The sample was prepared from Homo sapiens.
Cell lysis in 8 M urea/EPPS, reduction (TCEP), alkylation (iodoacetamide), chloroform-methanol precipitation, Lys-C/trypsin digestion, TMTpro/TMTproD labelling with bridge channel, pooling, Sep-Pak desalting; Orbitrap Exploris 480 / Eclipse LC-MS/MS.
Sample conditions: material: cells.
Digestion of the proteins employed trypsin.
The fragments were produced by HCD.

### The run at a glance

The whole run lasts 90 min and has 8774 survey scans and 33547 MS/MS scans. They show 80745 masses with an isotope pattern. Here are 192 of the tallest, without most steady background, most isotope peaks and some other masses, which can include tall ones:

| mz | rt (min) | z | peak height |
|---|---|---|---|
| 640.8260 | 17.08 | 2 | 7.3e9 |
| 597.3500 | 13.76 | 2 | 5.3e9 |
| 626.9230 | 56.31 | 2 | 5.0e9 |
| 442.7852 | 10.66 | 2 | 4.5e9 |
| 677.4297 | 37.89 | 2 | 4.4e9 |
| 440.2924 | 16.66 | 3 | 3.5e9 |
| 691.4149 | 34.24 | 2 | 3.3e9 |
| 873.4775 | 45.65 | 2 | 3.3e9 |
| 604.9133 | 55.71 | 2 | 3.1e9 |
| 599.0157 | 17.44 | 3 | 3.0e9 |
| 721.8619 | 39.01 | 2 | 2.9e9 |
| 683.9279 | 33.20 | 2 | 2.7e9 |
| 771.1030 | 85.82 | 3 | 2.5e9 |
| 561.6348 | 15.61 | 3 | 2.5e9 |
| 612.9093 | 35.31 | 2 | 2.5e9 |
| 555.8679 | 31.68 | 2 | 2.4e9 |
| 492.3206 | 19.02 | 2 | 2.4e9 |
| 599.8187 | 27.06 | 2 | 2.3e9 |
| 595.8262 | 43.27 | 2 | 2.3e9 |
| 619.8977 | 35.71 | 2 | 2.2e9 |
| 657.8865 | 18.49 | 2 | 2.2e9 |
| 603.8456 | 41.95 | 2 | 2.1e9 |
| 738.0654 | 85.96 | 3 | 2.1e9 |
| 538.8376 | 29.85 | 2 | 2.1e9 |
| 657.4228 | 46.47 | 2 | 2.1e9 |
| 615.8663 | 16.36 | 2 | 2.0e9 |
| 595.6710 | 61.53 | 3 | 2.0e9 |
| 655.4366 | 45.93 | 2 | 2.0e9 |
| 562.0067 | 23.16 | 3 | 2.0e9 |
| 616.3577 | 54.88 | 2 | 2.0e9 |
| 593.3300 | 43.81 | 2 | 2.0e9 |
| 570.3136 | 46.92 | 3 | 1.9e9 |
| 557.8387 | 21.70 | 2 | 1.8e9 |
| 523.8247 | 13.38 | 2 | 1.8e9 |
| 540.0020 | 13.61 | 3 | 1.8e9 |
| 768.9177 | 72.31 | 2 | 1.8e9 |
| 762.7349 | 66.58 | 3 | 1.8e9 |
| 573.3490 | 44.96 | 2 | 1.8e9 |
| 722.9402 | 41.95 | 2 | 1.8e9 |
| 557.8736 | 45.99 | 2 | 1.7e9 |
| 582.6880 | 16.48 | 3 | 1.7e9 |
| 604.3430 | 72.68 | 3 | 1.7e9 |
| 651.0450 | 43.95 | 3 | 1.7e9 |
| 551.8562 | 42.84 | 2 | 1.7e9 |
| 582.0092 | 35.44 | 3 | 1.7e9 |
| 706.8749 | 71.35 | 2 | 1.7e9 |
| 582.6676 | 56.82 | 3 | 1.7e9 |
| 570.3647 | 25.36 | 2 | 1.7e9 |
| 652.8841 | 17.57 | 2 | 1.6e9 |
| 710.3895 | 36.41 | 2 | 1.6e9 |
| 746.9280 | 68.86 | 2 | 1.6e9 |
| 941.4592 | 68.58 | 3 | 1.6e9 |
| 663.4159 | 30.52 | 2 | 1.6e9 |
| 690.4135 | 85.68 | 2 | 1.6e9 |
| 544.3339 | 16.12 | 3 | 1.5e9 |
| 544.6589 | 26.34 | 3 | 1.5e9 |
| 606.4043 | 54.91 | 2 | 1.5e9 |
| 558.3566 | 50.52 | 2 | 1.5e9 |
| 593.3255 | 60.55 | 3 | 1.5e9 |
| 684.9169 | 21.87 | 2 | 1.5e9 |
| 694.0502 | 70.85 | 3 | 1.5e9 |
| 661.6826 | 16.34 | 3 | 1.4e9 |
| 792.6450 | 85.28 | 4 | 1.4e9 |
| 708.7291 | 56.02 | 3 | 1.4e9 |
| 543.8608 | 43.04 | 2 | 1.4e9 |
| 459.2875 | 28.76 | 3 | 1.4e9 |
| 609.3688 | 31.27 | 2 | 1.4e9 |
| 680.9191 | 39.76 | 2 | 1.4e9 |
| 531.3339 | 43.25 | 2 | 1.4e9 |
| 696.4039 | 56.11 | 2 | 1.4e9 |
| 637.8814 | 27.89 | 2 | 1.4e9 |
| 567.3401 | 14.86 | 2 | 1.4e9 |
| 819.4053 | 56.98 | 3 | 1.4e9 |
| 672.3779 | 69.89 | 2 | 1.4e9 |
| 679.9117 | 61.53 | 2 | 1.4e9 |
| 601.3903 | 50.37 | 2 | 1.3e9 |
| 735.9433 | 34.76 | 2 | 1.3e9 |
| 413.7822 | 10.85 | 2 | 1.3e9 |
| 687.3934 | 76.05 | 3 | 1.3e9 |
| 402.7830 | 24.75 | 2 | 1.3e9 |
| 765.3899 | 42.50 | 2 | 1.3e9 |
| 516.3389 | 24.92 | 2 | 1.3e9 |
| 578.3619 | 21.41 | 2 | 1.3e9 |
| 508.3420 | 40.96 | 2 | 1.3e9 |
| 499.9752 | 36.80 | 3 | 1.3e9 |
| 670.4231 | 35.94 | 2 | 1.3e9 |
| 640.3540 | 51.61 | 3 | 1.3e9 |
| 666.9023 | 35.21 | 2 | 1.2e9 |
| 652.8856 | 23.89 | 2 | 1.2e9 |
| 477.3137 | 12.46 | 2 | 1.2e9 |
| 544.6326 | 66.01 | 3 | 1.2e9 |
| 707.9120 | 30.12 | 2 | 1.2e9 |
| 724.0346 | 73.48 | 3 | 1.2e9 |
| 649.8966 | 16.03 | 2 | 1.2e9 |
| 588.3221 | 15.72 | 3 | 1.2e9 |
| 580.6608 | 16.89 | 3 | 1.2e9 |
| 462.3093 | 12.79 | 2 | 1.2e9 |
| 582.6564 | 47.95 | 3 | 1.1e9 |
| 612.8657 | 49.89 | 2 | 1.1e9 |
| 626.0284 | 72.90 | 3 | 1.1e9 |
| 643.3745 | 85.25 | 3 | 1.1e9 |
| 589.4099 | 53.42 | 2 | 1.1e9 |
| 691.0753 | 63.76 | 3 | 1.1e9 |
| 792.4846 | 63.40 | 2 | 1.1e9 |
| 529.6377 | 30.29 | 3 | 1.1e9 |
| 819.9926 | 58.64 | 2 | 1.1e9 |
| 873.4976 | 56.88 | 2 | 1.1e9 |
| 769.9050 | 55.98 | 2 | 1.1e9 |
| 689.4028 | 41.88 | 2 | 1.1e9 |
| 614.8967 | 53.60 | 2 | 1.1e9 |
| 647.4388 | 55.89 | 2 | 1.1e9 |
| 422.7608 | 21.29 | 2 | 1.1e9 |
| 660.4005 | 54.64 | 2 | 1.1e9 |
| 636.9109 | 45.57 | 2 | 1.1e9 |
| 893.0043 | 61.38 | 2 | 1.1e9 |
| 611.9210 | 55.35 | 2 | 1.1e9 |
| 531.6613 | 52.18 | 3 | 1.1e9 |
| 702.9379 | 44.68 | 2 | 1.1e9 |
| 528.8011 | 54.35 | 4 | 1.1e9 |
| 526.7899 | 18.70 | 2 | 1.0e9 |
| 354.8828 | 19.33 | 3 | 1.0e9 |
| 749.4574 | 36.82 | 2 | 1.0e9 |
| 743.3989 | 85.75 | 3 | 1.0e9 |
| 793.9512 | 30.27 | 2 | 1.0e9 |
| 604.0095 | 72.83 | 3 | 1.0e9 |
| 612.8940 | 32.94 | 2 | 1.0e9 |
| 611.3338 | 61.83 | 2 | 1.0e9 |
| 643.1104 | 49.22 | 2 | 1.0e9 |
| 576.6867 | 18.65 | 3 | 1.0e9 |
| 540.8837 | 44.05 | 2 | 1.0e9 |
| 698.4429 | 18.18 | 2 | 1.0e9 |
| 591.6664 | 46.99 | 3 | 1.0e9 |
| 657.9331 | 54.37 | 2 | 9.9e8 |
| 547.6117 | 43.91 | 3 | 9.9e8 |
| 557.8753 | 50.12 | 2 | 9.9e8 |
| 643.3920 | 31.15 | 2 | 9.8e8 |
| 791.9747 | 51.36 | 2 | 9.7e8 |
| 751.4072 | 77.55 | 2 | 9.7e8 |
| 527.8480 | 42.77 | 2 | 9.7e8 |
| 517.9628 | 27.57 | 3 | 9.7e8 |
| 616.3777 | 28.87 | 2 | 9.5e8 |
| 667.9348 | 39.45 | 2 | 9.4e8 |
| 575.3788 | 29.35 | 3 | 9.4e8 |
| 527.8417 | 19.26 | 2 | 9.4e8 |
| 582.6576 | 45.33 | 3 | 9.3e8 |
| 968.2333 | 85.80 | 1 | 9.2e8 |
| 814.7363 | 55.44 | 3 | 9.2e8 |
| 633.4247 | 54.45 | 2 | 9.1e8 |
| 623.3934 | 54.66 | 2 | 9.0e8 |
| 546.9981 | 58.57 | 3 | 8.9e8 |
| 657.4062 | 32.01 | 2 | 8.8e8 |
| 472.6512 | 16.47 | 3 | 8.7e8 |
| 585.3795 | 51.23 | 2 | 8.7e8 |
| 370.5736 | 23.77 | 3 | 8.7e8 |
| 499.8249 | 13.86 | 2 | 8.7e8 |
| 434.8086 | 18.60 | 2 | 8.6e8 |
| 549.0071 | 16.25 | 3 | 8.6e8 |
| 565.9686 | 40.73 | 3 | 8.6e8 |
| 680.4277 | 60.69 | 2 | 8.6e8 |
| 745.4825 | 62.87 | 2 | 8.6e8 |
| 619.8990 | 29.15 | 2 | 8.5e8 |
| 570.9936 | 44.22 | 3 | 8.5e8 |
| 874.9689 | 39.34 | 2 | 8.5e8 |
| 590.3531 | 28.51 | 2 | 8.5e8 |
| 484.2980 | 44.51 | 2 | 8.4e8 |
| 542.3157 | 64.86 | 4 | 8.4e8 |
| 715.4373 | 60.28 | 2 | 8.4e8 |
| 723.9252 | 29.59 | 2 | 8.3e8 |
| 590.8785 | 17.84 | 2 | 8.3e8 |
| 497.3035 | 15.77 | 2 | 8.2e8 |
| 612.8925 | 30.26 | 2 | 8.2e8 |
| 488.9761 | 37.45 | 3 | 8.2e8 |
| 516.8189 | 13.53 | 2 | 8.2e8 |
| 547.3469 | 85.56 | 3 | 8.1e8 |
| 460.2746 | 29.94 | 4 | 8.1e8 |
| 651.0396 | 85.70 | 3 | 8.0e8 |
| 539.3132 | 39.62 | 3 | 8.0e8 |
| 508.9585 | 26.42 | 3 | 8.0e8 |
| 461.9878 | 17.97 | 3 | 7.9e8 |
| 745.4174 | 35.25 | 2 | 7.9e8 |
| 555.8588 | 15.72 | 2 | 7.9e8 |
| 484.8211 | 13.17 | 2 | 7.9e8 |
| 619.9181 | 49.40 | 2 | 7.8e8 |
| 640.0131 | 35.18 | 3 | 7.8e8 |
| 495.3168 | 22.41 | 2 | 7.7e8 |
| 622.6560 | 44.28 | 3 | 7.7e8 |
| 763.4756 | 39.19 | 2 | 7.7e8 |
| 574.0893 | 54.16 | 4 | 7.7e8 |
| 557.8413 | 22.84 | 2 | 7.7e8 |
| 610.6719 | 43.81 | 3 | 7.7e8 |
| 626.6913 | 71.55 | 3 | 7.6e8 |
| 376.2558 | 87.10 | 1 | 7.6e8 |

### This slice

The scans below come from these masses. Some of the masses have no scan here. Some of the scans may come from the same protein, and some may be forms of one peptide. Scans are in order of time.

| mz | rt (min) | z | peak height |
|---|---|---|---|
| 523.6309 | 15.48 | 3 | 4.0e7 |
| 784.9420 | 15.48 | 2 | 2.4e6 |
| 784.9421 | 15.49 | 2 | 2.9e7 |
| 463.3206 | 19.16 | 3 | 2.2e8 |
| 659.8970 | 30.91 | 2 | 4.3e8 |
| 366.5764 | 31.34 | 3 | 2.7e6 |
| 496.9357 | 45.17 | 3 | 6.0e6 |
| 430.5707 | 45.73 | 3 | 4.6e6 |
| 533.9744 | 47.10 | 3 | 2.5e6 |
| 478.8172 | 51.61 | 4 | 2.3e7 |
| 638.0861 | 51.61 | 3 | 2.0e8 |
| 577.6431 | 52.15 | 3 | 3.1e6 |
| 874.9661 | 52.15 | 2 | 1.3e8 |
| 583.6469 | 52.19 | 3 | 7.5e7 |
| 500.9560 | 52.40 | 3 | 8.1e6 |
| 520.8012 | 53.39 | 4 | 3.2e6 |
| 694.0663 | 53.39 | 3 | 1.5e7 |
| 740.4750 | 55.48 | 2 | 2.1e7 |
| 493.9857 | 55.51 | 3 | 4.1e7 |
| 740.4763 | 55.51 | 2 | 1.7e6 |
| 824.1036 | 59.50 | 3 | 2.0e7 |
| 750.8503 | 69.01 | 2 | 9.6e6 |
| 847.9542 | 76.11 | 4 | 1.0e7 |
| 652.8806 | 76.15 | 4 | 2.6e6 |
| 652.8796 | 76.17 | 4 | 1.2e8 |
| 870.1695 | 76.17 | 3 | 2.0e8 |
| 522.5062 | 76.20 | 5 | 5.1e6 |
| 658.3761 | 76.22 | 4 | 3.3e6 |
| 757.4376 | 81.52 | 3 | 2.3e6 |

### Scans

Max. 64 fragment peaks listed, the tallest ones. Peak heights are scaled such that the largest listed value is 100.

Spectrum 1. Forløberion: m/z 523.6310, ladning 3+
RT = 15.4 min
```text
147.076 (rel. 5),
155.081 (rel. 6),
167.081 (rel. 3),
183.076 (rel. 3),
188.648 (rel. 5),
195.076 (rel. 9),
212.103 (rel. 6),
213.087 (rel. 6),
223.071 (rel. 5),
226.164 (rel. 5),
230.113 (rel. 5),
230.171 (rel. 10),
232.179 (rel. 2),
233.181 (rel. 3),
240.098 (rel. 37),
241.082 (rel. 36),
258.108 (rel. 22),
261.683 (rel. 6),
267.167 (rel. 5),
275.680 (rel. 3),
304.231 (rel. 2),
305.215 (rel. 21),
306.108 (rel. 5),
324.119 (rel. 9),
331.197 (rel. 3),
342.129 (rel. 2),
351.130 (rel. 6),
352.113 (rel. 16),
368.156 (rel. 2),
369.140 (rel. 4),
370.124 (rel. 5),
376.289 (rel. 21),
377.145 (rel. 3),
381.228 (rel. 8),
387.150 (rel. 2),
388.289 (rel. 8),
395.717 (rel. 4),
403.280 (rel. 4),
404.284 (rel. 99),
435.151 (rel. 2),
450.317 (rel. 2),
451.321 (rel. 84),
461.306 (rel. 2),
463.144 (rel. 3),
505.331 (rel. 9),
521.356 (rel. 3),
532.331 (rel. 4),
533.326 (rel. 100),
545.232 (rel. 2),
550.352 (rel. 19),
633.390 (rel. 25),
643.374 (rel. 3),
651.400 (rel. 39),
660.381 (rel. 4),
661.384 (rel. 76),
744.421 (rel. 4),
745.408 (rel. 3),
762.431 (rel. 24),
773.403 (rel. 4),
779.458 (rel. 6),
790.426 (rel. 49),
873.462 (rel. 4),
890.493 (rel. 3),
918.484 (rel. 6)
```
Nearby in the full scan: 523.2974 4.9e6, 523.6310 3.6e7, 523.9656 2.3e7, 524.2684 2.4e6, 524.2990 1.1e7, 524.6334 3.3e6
Fragment assignments: 226.164: y1²⁺, 230.113: internal EQ-CO, 240.098: internal EQ-H2O, 258.108: internal EQ, 261.683: y2²⁺, 305.215: tag ion, 369.140: internal EQE-H2O, 376.289: a1, 381.228: y4-H2O²⁺, 387.150: internal EQE, 404.284: b1, 451.321: y1, 505.331: a2, 533.326: b2, 633.390: a3, 643.374: b3-H2O, 651.400: y3, 661.384: b3, 762.431: y4-NH3, 773.403: b4-NH3, 779.458: y4, 790.426: b4, 890.493: y5-H2O, 918.484: b5
Assignment: [+304.2071]-VEQEQEAK[+304.2071]
Certainty: 0.99
Lower-ranked matches: none in contention
Source protein: Ran-binding protein 3 (RANBP3, Q9H6Z4)

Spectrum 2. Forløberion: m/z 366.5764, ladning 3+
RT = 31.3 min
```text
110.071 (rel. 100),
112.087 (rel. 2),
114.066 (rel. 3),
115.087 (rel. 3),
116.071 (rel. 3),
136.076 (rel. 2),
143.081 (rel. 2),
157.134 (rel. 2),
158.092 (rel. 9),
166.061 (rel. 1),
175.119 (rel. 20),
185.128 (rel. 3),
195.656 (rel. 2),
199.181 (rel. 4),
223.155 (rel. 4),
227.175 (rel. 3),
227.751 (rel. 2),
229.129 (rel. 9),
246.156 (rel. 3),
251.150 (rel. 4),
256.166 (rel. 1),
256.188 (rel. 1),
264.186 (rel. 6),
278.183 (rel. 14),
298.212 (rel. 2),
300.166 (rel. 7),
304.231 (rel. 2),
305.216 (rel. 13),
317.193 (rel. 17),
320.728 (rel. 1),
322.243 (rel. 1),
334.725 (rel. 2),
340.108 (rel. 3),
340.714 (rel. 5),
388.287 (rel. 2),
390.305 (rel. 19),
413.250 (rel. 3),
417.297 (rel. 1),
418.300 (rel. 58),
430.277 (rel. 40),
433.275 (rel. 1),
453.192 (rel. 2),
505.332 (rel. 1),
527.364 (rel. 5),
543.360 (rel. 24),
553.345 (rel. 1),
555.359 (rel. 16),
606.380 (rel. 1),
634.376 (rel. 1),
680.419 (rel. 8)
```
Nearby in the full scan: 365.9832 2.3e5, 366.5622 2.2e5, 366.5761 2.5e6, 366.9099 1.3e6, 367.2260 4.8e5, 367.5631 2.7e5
Fragment assignments: 110.071: immonium H, 112.087: immonium R-NH3, 115.087: internal AA-CO, 143.081: internal AA, 157.134: internal LA-CO, 158.092: y1-NH3, 175.119: y1, 185.128: internal LA, 199.181: internal LL-CO, 223.155: internal HL-CO, 227.175: internal LL, 229.129: y2-NH3, 246.156: y2, 251.150: internal HL, 256.166: internal LAA, 278.183: b2²⁺, 298.212: internal LLA, 300.166: y3-NH3, 305.216: tag ion, 317.193: y3, 334.725: b3²⁺, 340.714: y6²⁺, 390.305: a1, 413.250: y4-NH3, 418.300: b1, 430.277: y4, 527.364: a2, 543.360: y5, 555.359: b2, 680.419: y6
Assignment: [+304.2071]-IHLLAAR
Certainty: 0.99
Lower-ranked matches: none in contention
Source protein: Extended synaptotagmin-1 (ESYT1, Q9BSJ8)

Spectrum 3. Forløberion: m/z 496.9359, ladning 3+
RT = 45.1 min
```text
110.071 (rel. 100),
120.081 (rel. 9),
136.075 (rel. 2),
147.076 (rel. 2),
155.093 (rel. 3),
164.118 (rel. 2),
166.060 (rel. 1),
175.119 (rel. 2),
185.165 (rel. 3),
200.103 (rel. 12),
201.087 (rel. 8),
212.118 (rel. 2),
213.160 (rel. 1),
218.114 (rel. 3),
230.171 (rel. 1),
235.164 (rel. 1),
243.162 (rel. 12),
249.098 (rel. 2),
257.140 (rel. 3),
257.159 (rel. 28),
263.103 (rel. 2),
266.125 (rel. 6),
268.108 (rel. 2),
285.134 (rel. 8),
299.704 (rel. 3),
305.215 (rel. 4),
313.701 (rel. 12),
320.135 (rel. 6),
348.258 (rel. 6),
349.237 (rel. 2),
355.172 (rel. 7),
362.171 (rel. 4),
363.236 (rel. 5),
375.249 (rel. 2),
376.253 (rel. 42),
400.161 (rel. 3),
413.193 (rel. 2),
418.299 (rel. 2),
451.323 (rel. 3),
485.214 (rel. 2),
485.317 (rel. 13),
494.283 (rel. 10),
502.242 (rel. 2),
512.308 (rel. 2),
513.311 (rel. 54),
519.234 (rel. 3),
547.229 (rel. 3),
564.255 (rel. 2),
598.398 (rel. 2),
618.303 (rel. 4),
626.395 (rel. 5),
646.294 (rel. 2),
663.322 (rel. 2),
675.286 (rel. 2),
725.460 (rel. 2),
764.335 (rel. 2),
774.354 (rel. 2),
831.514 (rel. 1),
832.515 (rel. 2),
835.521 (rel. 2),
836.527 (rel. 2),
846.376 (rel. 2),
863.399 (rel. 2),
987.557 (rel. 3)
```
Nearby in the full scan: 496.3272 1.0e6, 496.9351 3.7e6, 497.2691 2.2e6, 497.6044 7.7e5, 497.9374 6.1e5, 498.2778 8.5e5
Fragment assignments: 110.071: immonium H, 120.081: immonium F, 185.165: internal IV-CO, 200.103: y2-H2O, 201.087: y2-NH3, 213.160: internal IV, 218.114: y2, 257.140: internal FH-CO, 257.159: b2²⁺, 263.103: internal FD, 266.125: internal HQ, 285.134: internal FH, 305.215: tag ion, 313.701: b3²⁺, 348.258: a1, 355.172: y3, 362.171: internal VFD, 363.236: b4²⁺, 376.253: b1, 400.161: internal DFH, 413.193: internal FHQ, 485.214: y4-NH3, 485.317: a2, 494.283: b6²⁺, 502.242: y4, 513.311: b2, 547.229: internal FDFH, 598.398: a3, 626.395: b3, 725.460: b4, 764.335: y6, 846.376: y7-NH3, 863.399: y7, 987.557: b6
Assignment: [+304.2071]-AHIVFDFHQA
Certainty: 0.65
Lower-ranked matches: [+304.2071]-AHLVFDFHQA 0.30
Source protein: Adenylosuccinate synthetase isozyme 2 (ADSS2, P30520) (or a close relative)

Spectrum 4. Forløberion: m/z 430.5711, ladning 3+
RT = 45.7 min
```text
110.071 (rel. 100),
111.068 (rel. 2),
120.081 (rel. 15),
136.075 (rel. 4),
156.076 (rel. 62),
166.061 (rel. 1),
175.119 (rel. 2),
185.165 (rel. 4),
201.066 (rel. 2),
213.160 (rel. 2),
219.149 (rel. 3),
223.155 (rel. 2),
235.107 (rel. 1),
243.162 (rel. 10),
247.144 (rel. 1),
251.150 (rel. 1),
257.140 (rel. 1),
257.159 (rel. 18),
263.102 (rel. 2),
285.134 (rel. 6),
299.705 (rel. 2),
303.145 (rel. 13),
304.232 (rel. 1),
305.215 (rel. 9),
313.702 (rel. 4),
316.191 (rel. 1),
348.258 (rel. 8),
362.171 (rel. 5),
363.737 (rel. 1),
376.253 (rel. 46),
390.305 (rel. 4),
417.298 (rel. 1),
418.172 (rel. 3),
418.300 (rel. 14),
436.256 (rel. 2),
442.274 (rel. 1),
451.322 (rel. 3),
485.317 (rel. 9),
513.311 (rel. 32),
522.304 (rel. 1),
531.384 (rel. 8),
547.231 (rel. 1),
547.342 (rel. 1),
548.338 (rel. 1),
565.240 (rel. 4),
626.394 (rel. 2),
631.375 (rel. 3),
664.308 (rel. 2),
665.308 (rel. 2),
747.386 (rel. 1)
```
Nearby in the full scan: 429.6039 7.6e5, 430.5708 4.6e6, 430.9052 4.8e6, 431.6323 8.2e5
Fragment assignments: 110.071: immonium H, 120.081: immonium F, 156.076: y1, 185.165: internal IV-CO, 213.160: internal IV, 219.149: internal VF-CO, 223.155: internal HI-CO, 235.107: internal FD-CO, 247.144: internal VF, 251.150: internal HI, 257.159: b2²⁺, 263.102: internal FD, 285.134: y2-H2O, 303.145: y2, 305.215: tag ion, 313.702: b3²⁺, 348.258: a1, 362.171: internal VFD, 376.253: b1, 418.172: y3, 485.317: a2, 513.311: b2, 547.231: y4-H2O, 565.240: y4, 626.394: b3, 664.308: y5
Assignment: [+304.2071]-AHIVFDFH
Certainty: 0.65
Lower-ranked matches: [+304.2071]-AHLVFDFH 0.30
Source protein: Adenylosuccinate synthetase isozyme 2 (ADSS2, P30520) (or a close relative)

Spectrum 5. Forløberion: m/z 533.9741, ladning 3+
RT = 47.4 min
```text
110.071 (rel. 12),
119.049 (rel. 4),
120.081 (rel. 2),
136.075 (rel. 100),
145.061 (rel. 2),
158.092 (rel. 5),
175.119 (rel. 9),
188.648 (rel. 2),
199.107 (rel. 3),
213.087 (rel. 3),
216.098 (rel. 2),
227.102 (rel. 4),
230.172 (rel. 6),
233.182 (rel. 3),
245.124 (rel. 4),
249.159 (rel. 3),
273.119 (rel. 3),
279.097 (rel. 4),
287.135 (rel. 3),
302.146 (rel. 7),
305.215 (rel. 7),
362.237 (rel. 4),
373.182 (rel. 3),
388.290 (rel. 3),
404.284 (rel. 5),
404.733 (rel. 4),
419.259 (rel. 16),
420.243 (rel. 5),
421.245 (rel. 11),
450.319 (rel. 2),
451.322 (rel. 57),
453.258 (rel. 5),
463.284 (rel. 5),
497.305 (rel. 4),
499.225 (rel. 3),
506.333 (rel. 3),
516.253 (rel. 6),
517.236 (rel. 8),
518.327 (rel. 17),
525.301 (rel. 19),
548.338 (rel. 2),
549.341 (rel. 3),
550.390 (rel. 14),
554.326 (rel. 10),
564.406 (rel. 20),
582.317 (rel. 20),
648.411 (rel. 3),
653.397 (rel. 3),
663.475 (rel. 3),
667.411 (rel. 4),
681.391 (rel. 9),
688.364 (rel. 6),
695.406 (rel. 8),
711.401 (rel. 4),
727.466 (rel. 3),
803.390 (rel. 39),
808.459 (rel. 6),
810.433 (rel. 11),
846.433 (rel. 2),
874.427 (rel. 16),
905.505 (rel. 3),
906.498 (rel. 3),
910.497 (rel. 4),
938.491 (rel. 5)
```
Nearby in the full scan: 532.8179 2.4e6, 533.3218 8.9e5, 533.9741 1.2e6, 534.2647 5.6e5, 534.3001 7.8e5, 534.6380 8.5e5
Fragment assignments: 136.075: immonium Y, 199.107: internal PE-CO, 227.102: internal PE, 305.215: tag ion, 404.733: y4²⁺, 419.259: b1, 451.322: y1, 453.258: y5²⁺, 554.326: a2, 582.317: b2, 667.411: a3, 695.406: b3, 711.401: y3, 808.459: y4, 905.505: y5
Assignment: [+304.2071]-NYLPPEMK[+304.2071]
Certainty: 0.98
Lower-ranked matches: none in contention
Source protein: Sister chromatid cohesion protein PDS5 homolog B (PDS5B, Q9NTI5)

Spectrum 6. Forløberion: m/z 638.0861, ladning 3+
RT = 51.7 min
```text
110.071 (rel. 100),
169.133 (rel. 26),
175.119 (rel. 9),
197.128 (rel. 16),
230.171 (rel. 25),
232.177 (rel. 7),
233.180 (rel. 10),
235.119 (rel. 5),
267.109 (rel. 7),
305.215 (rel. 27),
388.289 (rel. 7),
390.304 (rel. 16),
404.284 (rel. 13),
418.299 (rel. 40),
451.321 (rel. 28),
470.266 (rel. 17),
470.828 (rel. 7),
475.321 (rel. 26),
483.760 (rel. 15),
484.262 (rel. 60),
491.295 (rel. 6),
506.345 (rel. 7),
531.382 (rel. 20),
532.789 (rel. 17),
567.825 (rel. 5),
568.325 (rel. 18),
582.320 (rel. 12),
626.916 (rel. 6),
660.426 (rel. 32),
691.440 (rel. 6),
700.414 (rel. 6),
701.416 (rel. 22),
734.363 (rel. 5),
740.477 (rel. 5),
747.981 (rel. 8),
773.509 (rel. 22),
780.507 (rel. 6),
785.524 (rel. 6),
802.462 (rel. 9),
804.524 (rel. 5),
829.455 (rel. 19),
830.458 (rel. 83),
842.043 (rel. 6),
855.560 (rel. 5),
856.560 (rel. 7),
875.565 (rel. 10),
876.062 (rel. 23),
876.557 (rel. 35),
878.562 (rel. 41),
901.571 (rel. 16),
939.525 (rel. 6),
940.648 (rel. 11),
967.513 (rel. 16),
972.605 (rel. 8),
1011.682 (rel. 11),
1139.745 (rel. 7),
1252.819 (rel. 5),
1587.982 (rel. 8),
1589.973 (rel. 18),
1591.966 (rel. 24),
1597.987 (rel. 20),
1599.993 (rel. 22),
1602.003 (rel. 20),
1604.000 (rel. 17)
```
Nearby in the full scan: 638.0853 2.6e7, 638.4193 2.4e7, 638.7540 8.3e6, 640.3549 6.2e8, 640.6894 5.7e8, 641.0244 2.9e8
Fragment assignments: 305.215: tag ion, 390.304: a1, 418.299: b1, 451.321: y1, 470.828: y3²⁺, 506.345: y4²⁺, 531.382: b2, 626.916: y6²⁺, 660.426: b3, 691.440: y7²⁺, 747.981: y8²⁺, 773.509: b4, 901.571: b5, 940.648: y3, 972.605: b6, 1011.682: y4, 1139.745: y5, 1252.819: y6
Assignment: [+304.2071]-LIELQAGK[+304.2071]K[+304.2071]
Certainty: 0.99
Lower-ranked matches: none in contention
Source protein: Glucosidase 2 subunit beta (PRKCSH, P14314)

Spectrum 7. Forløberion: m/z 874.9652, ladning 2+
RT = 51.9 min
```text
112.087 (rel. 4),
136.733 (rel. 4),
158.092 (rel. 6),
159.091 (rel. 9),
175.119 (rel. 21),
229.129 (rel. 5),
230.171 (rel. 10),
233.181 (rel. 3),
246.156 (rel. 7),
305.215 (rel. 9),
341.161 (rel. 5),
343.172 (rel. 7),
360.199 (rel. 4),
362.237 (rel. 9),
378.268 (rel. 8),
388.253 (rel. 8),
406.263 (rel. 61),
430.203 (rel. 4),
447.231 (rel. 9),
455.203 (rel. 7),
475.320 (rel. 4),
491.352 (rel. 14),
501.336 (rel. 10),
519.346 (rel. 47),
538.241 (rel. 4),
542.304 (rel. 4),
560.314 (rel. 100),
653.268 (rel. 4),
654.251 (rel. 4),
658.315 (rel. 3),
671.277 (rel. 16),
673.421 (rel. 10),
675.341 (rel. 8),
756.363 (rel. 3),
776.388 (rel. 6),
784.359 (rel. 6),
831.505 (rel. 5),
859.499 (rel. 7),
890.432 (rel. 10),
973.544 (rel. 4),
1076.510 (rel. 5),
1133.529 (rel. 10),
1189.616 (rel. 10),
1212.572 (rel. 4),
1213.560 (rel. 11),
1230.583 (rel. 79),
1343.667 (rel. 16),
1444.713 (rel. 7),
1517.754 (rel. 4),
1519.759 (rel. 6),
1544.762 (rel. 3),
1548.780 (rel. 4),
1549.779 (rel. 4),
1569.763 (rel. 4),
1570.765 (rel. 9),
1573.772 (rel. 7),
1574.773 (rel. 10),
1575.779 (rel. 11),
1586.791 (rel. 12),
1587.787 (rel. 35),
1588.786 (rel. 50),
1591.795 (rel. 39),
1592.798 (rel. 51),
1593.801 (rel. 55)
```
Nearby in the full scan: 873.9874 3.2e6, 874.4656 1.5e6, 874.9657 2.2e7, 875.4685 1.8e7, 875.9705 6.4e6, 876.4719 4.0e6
Fragment assignments: 112.087: immonium R-NH3, 158.092: y1-NH3, 159.091: immonium W, 175.119: y1, 229.129: y2-NH3, 246.156: y2, 305.215: tag ion, 341.161: internal PGW, 343.172: y3-NH3, 360.199: y3, 378.268: a1, 406.263: b1, 430.203: y4-NH3, 447.231: y4, 455.203: internal PGWN, 491.352: a2, 501.336: b2-H2O, 519.346: b2, 542.304: y5-H2O, 560.314: y5, 658.315: y6-NH3, 671.277: internal PGWNTD, 673.421: b4, 675.341: y6, 776.388: y7, 831.505: a5, 859.499: b5, 890.432: y8, 973.544: b6, 1076.510: y9, 1133.529: y10, 1189.616: b8, 1212.572: y11-H2O, 1213.560: y11-NH3, 1230.583: y11, 1343.667: y12
Assignment: [+304.2071]-TLPGWNTDISNAR
Certainty: 0.99
Lower-ranked matches: none in contention
Source protein: Adenylosuccinate synthetase isozyme 2 (ADSS2, P30520)

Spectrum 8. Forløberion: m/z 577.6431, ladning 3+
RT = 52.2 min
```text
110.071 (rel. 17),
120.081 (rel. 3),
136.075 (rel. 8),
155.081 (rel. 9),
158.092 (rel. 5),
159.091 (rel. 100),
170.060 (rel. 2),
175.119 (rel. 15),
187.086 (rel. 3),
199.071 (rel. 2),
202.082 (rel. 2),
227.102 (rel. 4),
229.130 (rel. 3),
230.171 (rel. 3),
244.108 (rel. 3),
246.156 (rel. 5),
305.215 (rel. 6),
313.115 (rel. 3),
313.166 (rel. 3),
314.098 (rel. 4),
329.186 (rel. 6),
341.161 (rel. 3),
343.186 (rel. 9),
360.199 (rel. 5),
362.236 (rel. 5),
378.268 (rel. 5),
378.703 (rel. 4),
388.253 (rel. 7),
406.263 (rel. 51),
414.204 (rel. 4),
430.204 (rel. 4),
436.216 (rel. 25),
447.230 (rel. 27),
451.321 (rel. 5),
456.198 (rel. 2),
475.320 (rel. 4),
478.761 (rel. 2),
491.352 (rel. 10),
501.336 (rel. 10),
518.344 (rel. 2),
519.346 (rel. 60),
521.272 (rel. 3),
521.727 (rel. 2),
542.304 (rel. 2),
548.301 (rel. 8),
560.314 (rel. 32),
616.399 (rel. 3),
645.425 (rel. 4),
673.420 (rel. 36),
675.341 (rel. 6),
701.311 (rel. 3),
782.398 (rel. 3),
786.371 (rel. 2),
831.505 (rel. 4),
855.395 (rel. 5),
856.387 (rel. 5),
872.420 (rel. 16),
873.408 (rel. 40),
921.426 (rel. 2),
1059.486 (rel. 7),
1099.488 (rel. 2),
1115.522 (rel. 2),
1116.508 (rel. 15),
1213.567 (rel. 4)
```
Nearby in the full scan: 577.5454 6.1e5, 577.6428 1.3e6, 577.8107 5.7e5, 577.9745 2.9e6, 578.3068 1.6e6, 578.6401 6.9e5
Compared with scan 7, this peptide measures about 18.01 Da lighter. The peaks in common include that scan's b2, b4, y1, y2, y3, y4, y5 and y6. Shifted by that mass: scan 7's y8 to 872.420, y10 to 1115.522.
Fragment assignments: 155.081: internal PG, 158.092: y1-NH3, 159.091: immonium W, 175.119: y1, 199.071: internal T[-18.0106]D, 202.082: internal SN, 229.130: y2-NH3, 244.108: internal GW, 246.156: y2, 305.215: tag ion, 313.115: internal NT[-18.0106]D, 341.161: internal PGW, 360.199: y3, 378.268: a1, 406.263: b1, 430.204: y4-NH3, 447.230: y4, 491.352: a2, 501.336: b2-H2O, 519.346: b2, 542.304: y5-H2O, 560.314: y5, 616.399: b3, 645.425: a4, 673.420: b4, 675.341: y6, 855.395: y8-NH3, 872.420: y8, 1115.522: y10
Assignment: [+304.2071]-TLPGWNT[-18.0106]DISNAR
Certainty: 0.85
Lower-ranked matches: none in contention
Source protein: Adenylosuccinate synthetase isozyme 2 (ADSS2, P30520)

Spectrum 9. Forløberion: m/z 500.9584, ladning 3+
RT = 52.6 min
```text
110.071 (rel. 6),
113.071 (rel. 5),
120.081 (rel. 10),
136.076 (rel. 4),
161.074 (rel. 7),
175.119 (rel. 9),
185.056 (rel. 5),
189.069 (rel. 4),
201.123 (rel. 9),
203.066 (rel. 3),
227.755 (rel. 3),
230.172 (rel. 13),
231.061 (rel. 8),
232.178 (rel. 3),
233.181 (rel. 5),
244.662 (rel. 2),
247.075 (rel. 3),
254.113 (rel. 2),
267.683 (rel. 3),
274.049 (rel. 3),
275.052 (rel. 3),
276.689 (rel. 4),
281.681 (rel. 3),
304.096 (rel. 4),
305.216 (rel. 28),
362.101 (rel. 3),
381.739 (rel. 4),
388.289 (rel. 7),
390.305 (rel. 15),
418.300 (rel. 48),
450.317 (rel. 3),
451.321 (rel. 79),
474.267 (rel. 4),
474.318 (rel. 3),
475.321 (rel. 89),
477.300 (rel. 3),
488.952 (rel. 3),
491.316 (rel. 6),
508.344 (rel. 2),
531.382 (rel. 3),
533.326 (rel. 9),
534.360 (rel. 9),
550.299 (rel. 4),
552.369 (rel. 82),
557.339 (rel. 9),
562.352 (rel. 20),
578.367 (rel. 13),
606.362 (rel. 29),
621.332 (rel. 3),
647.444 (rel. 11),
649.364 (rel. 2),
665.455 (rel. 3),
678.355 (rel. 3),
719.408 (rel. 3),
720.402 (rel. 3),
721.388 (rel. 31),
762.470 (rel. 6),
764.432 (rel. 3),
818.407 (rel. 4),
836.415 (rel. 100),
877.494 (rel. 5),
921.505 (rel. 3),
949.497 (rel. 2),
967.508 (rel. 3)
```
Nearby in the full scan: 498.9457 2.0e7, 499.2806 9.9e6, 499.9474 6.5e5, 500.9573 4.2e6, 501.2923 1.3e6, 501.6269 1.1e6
Fragment assignments: 161.074: internal GM-CO, 189.069: internal GM, 203.066: internal DD-CO, 231.061: internal DD, 247.075: internal MD, 267.683: y2-H2O²⁺, 276.689: y2²⁺, 304.096: internal GMD, 305.216: tag ion, 362.101: internal MDD, 381.739: y4-H2O²⁺, 390.305: a1, 418.300: b1, 451.321: y1, 475.321: b2, 534.360: y2-H2O, 552.369: y2, 578.367: a3, 606.362: b3, 647.444: y3-H2O, 665.455: y3, 721.388: b4, 762.470: y4-H2O, 818.407: b5-H2O, 836.415: b5, 877.494: y5-H2O, 921.505: a6, 949.497: b6
Assignment: [+304.2071]-LGMDDLTK[+304.2071]
Certainty: 0.99
Lower-ranked matches: none in contention
Source protein: Sister chromatid cohesion protein PDS5 homolog B (PDS5B, Q9NTI5)

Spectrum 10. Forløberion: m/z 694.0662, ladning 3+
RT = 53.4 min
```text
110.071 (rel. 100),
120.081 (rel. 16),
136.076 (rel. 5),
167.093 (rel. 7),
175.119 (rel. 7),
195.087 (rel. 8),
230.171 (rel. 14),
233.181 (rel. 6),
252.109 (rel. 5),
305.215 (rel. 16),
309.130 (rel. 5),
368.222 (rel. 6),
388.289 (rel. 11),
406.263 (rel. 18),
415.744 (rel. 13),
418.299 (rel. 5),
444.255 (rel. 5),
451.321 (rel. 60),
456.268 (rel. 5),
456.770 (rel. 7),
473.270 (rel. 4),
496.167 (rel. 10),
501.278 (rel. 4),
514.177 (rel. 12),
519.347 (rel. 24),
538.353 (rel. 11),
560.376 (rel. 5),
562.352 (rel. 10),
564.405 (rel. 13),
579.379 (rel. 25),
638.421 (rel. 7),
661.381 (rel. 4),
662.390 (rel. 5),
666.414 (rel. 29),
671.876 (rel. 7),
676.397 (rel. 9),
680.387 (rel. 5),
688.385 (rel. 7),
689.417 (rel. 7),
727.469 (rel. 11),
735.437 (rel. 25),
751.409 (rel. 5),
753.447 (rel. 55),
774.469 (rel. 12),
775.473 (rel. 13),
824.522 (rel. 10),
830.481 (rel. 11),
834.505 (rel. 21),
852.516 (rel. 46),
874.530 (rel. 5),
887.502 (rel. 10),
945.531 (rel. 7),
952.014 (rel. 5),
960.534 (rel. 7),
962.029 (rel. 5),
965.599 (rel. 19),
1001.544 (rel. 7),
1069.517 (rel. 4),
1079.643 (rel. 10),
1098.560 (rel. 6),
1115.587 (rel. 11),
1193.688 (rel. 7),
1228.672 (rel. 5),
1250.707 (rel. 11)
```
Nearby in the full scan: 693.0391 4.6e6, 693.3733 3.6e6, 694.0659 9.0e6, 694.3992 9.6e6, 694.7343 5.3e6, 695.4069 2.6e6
Fragment assignments: 110.071: immonium H, 120.081: immonium F, 167.093: internal GH-CO, 195.087: internal GH, 252.109: internal HN, 305.215: tag ion, 309.130: internal NGH, 406.263: b1, 415.744: y4²⁺, 444.255: y5²⁺, 451.321: y1, 501.278: y6²⁺, 519.347: b2, 562.352: y2-NH3, 579.379: y2, 638.421: a3, 666.414: b3, 676.397: y3-NH3, 688.385: prec-NH3³⁺, 735.437: b4-H2O, 751.409: b11²⁺, 753.447: b4, 824.522: a5, 830.481: y4, 834.505: b5-H2O, 852.516: b5, 887.502: y5, 965.599: b6, 1001.544: y6, 1079.643: b7, 1098.560: y7-NH3, 1115.587: y7, 1193.688: b8, 1228.672: y8, 1250.707: b9
Assignment: [+304.2071]-TLFSVINNGHNQK[+304.2071]
Certainty: 0.99
Lower-ranked matches: none in contention
Source protein: Sister chromatid cohesion protein PDS5 homolog B (PDS5B, Q9NTI5)

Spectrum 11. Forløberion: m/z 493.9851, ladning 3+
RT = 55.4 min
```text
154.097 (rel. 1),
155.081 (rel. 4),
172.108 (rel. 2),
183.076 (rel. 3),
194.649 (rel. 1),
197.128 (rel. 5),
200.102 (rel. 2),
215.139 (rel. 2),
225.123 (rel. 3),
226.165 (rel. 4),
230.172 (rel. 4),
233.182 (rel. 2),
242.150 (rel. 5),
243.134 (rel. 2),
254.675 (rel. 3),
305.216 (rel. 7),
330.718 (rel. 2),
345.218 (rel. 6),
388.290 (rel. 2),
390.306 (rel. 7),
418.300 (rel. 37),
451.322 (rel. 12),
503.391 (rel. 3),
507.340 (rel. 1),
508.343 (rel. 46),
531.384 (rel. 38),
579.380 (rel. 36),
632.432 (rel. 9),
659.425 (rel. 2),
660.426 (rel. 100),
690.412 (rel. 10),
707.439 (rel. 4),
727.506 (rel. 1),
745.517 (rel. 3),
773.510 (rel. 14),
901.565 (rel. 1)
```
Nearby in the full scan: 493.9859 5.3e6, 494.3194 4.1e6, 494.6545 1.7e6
Against scan 6, the neutral mass is about 432.30 Da lighter. Shared peaks include scan 6's b1, b2, b3, b4, b5 and y1. Moved by the same mass, divided by the ion's charge: that scan's y3 to 508.343 (y2 here), y3²⁺ to 254.675 (y2²⁺ here), y4 to 579.380 (y3 here), y5 to 707.439 (y4 here).
Fragment assignments: 172.108: internal QA-CO, 200.102: internal QA, 215.139: internal IE-CO, 225.123: internal IE-H2O, 226.165: y1²⁺, 242.150: internal LQ, 243.134: internal IE, 254.675: y2²⁺, 305.216: tag ion, 390.306: a1, 418.300: b1, 451.322: y1, 503.391: a2, 508.343: y2, 531.384: b2, 579.380: y3, 632.432: a3, 660.426: b3, 690.412: y4-NH3, 707.439: y4, 745.517: a4, 773.510: b4, 901.565: b5
Assignment: [+304.2071]-LIELQAGK[+304.2071]
Certainty: 0.99
Lower-ranked matches: none in contention
Source protein: Glucosidase 2 subunit beta (PRKCSH, P14314)

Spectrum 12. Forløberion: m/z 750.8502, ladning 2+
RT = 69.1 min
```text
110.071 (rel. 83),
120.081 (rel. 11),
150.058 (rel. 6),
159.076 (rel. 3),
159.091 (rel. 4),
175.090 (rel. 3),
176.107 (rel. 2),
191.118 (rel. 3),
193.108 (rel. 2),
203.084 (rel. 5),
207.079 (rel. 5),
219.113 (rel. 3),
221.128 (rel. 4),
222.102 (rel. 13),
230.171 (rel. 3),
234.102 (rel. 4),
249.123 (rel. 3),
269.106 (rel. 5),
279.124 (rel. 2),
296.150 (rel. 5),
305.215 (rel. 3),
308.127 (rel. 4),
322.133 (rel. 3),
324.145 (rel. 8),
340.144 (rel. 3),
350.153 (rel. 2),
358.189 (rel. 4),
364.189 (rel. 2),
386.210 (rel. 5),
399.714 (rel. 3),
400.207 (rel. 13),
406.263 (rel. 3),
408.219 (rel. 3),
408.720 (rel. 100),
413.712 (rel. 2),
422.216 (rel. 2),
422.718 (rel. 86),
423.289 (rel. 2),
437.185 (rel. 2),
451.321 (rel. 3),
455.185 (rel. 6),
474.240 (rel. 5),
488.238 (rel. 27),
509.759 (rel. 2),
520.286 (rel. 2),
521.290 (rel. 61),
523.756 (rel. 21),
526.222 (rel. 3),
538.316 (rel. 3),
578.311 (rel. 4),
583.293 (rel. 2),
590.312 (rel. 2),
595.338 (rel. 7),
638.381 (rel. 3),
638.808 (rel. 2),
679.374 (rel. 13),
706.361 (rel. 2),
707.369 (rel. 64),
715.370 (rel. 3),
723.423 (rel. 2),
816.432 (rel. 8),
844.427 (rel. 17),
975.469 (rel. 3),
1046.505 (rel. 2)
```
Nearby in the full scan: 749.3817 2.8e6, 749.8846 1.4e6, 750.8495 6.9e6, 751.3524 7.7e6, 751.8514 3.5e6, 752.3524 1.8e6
Fragment assignments: 110.071: immonium H, 120.081: immonium F, 150.058: y1, 159.076: internal TG, 159.091: immonium W, 175.090: internal MA-CO, 191.118: internal AF-CO, 203.084: internal MA, 207.079: y2, 219.113: internal AF, 221.128: internal FT-CO, 249.123: internal FT, 269.106: internal HM, 296.150: internal WH-CO, 305.215: tag ion, 308.127: y3, 324.145: internal WH, 340.144: internal HMA, 350.153: internal MAF, 406.263: b1, 437.185: y4-H2O, 455.185: internal WHM, 488.238: b5²⁺, 521.290: b2, 523.756: b6²⁺, 526.222: internal WHMA, 638.808: b8-H2O²⁺, 679.374: a3, 707.369: b3, 816.432: a4, 844.427: b4, 975.469: b5, 1046.505: b6
Assignment: [+304.2071]-TDWHMAFTGM
Certainty: 0.99
Lower-ranked matches: none in contention
Source protein: Protein PRRC1 (PRRC1, Q96M27)

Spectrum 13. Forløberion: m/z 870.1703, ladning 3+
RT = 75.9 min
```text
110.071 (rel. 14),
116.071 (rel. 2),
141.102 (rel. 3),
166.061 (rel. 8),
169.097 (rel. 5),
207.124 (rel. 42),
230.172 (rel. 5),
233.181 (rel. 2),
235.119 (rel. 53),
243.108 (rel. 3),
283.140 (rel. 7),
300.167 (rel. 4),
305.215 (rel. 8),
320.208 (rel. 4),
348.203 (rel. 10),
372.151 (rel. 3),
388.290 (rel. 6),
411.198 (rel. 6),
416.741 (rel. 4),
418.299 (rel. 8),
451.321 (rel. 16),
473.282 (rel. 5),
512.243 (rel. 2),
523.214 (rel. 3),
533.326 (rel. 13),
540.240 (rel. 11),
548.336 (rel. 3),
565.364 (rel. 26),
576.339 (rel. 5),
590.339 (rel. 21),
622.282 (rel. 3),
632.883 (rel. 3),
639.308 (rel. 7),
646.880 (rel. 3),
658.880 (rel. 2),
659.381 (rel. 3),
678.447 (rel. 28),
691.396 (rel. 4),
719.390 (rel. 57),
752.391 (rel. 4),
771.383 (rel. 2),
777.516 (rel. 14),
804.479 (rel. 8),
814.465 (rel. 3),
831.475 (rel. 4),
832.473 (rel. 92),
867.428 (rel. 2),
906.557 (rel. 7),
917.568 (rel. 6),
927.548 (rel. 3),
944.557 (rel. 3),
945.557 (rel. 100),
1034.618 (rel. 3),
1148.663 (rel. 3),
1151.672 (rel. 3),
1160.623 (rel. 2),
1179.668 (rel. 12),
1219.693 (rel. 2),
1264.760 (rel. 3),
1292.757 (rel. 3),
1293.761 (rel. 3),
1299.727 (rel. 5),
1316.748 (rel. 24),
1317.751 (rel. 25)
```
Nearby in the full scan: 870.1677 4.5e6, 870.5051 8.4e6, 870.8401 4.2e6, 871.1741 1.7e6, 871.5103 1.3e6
Fragment assignments: 110.071: immonium H, 141.102: internal PA-CO, 169.097: internal PA, 207.124: internal PH-CO, 235.119: internal PH, 243.108: internal NQ, 283.140: internal PAN, 305.215: tag ion, 348.203: internal IPH, 372.151: internal NQE, 411.198: internal PANQ, 418.299: b1, 451.321: y1, 533.326: b2, 540.240: internal PANQE, 548.336: y2-NH3, 565.364: y2, 639.308: internal PANQEV, 646.880: b9²⁺, 658.880: y9²⁺, 659.381: y9²⁺ iso1, 678.447: y3, 691.396: a4, 719.390: b4, 777.516: y4, 804.479: a5, 814.465: b5-H2O, 832.473: b5, 906.557: y5, 917.568: a6, 927.548: b6-H2O, 945.557: b6, 1034.618: y6, 1148.663: y7, 1151.672: a8, 1179.668: b8, 1219.693: y8, 1264.760: a9, 1292.757: b9, 1293.761: b9 iso1, 1299.727: y9-NH3, 1316.748: y9, 1317.751: y9 iso1
Assignment: [+304.2071]-LDGEIIPHIPANQEVLNK[+304.2071]
Certainty: 0.99
Lower-ranked matches: none in contention
Source protein: Adenylosuccinate synthetase isozyme 2 (ADSS2, P30520)

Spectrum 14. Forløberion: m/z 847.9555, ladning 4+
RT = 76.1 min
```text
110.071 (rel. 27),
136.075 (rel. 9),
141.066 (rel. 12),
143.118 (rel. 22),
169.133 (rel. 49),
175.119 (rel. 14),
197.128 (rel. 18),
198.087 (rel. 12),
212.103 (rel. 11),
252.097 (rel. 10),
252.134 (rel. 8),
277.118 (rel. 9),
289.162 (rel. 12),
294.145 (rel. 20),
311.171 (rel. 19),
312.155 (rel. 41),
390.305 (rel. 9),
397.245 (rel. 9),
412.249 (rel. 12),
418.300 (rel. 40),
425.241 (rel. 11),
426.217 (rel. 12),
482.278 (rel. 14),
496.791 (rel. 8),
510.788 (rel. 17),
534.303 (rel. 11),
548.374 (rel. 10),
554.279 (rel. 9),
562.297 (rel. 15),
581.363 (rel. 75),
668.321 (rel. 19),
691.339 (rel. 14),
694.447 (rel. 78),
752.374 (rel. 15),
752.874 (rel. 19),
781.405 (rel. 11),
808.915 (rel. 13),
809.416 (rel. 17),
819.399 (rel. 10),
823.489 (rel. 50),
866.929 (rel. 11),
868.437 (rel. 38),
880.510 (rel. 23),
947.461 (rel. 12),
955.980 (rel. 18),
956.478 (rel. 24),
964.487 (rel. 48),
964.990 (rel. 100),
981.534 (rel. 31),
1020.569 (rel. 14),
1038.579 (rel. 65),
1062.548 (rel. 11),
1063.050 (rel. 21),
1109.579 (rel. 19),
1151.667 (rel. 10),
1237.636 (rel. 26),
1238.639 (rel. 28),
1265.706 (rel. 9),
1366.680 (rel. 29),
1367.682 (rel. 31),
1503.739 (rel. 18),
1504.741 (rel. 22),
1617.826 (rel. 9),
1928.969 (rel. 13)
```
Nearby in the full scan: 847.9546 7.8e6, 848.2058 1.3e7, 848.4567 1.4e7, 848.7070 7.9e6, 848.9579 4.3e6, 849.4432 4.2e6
Fragment assignments: 110.071: immonium H, 136.075: immonium Y, 169.133: internal PV-CO, 175.119: y1, 197.128: internal PV, 212.103: internal NP, 289.162: y2, 311.171: internal NPV, 312.155: internal PVD, 390.305: a1, 418.300: b1, 425.241: internal PVDL, 426.217: y3, 554.279: y4, 562.297: internal PVDLH, 581.363: b2, 668.321: y5, 691.339: internal PVDLHE, 694.447: b3, 752.374: y12²⁺, 752.874: y12²⁺ iso1, 781.405: y6, 808.915: y13²⁺, 809.416: y13²⁺ iso1, 823.489: b4, 868.437: y7, 880.510: b5, 955.980: y16-NH3²⁺, 956.478: y16-NH3²⁺ iso1, 964.487: y16²⁺, 964.990: y16²⁺ iso1, 1020.569: b7-H2O, 1038.579: b7, 1062.548: y18²⁺, 1063.050: y18²⁺ iso1, 1109.579: y9, 1151.667: b8, 1237.636: y10, 1238.639: y10 iso1, 1265.706: b9, 1366.680: y11, 1367.682: y11 iso1, 1503.739: y12, 1504.741: y12 iso1
Assignment: [+304.2071]-LYLEGTGINPVPVDLHEQQLSLNQHNR
Certainty: 0.99
Lower-ranked matches: none in contention
Source protein: NAD kinase 2, mitochondrial (NADK2, Q4G0N4)

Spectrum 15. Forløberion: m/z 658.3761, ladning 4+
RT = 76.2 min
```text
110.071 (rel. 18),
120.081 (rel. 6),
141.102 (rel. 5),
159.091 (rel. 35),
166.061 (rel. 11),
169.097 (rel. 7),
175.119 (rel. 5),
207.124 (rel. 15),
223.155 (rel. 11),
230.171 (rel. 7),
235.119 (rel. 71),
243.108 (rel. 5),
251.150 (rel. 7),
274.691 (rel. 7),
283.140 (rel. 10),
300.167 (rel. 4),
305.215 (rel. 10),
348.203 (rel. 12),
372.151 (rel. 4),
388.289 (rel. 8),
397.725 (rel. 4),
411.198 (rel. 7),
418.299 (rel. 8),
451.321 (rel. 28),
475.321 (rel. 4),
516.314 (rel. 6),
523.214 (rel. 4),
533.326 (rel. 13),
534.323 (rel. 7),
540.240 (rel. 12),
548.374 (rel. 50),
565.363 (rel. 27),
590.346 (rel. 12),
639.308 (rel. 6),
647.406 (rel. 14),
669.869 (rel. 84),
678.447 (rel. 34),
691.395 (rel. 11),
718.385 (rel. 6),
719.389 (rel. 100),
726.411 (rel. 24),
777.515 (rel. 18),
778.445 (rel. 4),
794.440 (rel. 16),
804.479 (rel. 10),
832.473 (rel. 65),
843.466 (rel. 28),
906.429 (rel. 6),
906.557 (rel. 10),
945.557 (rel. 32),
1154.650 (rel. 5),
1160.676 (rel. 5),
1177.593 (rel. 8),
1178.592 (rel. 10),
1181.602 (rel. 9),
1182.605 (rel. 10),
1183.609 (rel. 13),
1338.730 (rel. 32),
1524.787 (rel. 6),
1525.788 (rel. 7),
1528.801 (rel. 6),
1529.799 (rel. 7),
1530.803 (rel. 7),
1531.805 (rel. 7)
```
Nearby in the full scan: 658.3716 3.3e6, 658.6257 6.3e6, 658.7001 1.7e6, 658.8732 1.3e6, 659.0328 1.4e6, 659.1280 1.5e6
Against scan 13, this peptide measures about 21.99 Da heavier. Shared peaks include that scan's b2, b4, b5, b6, y1, y2, y3 and y4. Shifted by that mass, divided by the ion's charge: that scan's y9 to 1338.730, y9²⁺ to 669.869.
Fragment assignments: 110.071: immonium H, 141.102: internal PA-CO, 169.097: internal PA, 207.124: internal PH-CO, 223.155: internal HI-CO, 235.119: internal PH, 243.108: internal NQ, 251.150: internal HI, 283.140: internal PAN, 305.215: tag ion, 348.203: internal IPH, 411.198: internal PANQ, 418.299: b1, 451.321: y1, 533.326: b2, 565.363: y2, 590.346: b3, 669.869: y9²⁺, 678.447: y3, 691.395: a4, 719.389: b4, 726.411: y10²⁺, 777.515: y4, 804.479: a5, 832.473: b5, 843.466: y12²⁺, 945.557: b6, 1338.730: y9
Assignment: [+304.2071]-LDGEIIPHIPANQEVLNK[+304.2071] with a sodium ion in place of a proton (+21.982 Da) (unlocalised)
Certainty: 0.90
Lower-ranked matches: none in contention
Source protein: Adenylosuccinate synthetase isozyme 2 (ADSS2, P30520)

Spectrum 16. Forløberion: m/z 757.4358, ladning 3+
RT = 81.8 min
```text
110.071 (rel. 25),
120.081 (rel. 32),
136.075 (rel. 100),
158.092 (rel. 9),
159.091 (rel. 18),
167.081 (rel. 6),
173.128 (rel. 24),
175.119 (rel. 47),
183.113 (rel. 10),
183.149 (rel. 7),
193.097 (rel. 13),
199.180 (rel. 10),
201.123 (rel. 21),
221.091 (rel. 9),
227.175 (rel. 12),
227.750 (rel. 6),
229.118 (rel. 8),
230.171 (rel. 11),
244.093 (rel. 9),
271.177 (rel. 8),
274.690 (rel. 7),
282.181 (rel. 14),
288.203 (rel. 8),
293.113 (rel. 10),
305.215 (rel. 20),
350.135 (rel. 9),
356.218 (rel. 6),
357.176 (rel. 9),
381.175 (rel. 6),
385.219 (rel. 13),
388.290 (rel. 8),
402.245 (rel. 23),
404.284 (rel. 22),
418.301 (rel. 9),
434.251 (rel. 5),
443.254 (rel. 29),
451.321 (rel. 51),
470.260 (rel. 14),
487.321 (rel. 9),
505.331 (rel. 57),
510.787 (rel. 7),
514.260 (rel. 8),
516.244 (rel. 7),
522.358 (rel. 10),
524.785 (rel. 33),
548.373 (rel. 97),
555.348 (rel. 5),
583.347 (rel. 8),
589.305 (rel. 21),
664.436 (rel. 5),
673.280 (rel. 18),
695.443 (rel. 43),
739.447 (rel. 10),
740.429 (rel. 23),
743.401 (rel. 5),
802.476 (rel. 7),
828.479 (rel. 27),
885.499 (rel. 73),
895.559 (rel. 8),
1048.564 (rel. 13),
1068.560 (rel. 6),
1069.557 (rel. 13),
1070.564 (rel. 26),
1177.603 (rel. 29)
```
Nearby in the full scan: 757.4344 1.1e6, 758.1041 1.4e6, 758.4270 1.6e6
Fragment assignments: 120.081: immonium F, 136.075: immonium Y, 173.128: internal VT-CO, 183.113: internal VT-H2O, 193.097: internal GY-CO, 201.123: internal VT, 221.091: internal GY, 229.118: internal EV, 274.690: y2²⁺, 293.113: internal YE, 305.215: tag ion, 350.135: internal EGY, 381.175: internal PPEG, 404.284: b1, 451.321: y1, 487.321: b2-H2O, 505.331: b2, 548.373: y2, 673.280: internal PPEGYE, 695.443: y3, 828.479: b5, 885.499: b6, 895.559: y5, 1048.564: b7, 1177.603: b8
Assignment: [+304.2071]-VTPPEGYEVVTVFPK[+304.2071]
Certainty: 0.99
Lower-ranked matches: none in contention
Source protein: PDZ and LIM domain protein 1 (PDLIM1, O00151)

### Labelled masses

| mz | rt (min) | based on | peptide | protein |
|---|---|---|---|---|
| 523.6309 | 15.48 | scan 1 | [+304.2071]-VEQEQEAK[+304.2071] | RANBP3 |
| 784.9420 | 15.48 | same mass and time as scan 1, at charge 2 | [+304.2071]-VEQEQEAK[+304.2071] | RANBP3 |
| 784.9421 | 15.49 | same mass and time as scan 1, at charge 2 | [+304.2071]-VEQEQEAK[+304.2071] | RANBP3 |
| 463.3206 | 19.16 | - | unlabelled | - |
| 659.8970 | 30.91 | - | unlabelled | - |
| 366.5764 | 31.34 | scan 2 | [+304.2071]-IHLLAAR | ESYT1 |
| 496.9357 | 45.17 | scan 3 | [+304.2071]-AHIVFDFHQA (I or L uncertain) | ADSS2 (or a close relative) |
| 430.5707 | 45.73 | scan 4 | [+304.2071]-AHIVFDFH (I or L uncertain) | ADSS2 (or a close relative) |
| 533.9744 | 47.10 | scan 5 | [+304.2071]-NYLPPEMK[+304.2071] | PDS5B |
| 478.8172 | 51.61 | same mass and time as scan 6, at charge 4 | [+304.2071]-LIELQAGK[+304.2071]K[+304.2071] | PRKCSH |
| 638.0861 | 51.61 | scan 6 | [+304.2071]-LIELQAGK[+304.2071]K[+304.2071] | PRKCSH |
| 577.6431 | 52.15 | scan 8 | [+304.2071]-TLPGWNT[-18.0106]DISNAR | ADSS2 |
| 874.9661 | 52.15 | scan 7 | [+304.2071]-TLPGWNTDISNAR | ADSS2 |
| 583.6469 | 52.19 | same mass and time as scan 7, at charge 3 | [+304.2071]-TLPGWNTDISNAR | ADSS2 |
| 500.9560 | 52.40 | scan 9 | [+304.2071]-LGMDDLTK[+304.2071] | PDS5B |
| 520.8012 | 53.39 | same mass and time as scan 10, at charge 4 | [+304.2071]-TLFSVINNGHNQK[+304.2071] | PDS5B |
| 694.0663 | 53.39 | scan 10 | [+304.2071]-TLFSVINNGHNQK[+304.2071] | PDS5B |
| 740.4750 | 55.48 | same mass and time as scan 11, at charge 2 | [+304.2071]-LIELQAGK[+304.2071] | PRKCSH |
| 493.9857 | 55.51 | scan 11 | [+304.2071]-LIELQAGK[+304.2071] | PRKCSH |
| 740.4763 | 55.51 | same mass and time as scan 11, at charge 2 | [+304.2071]-LIELQAGK[+304.2071] | PRKCSH |
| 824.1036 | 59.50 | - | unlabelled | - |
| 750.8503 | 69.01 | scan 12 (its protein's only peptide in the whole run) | [+304.2071]-TDWHMAFTGM | PRRC1 (rests on one peptide) |
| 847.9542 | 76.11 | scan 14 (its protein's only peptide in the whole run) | [+304.2071]-LYLEGTGINPVPVDLHEQQLSLNQHNR | NADK2 (rests on one peptide) |
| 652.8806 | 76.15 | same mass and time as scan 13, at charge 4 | [+304.2071]-LDGEIIPHIPANQEVLNK[+304.2071] | ADSS2 |
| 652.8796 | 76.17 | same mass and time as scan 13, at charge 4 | [+304.2071]-LDGEIIPHIPANQEVLNK[+304.2071] | ADSS2 |
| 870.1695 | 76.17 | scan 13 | [+304.2071]-LDGEIIPHIPANQEVLNK[+304.2071] | ADSS2 |
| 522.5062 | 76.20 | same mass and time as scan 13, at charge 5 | [+304.2071]-LDGEIIPHIPANQEVLNK[+304.2071] | ADSS2 |
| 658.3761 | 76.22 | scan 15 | [+304.2071]-LDGEIIPHIPANQEVLNK[+304.2071] plus a sodium ion in place of a proton (+21.982 Da), site not determined | ADSS2 |
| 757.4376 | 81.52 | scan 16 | [+304.2071]-VTPPEGYEVVTVFPK[+304.2071] | PDLIM1 |

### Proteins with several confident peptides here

- Scans 3, 4, 7, 8, 13 and 15: 4 peptides of Adenylosuccinate synthetase isozyme 2 (ADSS2, P30520). These scans cover residues 133-142, 380-397 and 404-416 of its 456 residues. 2 of the peptides could also come from a close relative.
- Scans 5, 9 and 10: 3 peptides of Sister chromatid cohesion protein PDS5 homolog B (PDS5B, Q9NTI5). These scans cover residues 160-172, 1110-1117 and 1229-1236 of its 1447 residues.
- Scans 6 and 11: 2 peptides of Glucosidase 2 subunit beta (PRKCSH, P14314). These scans cover residues 159-167 of its 528 residues.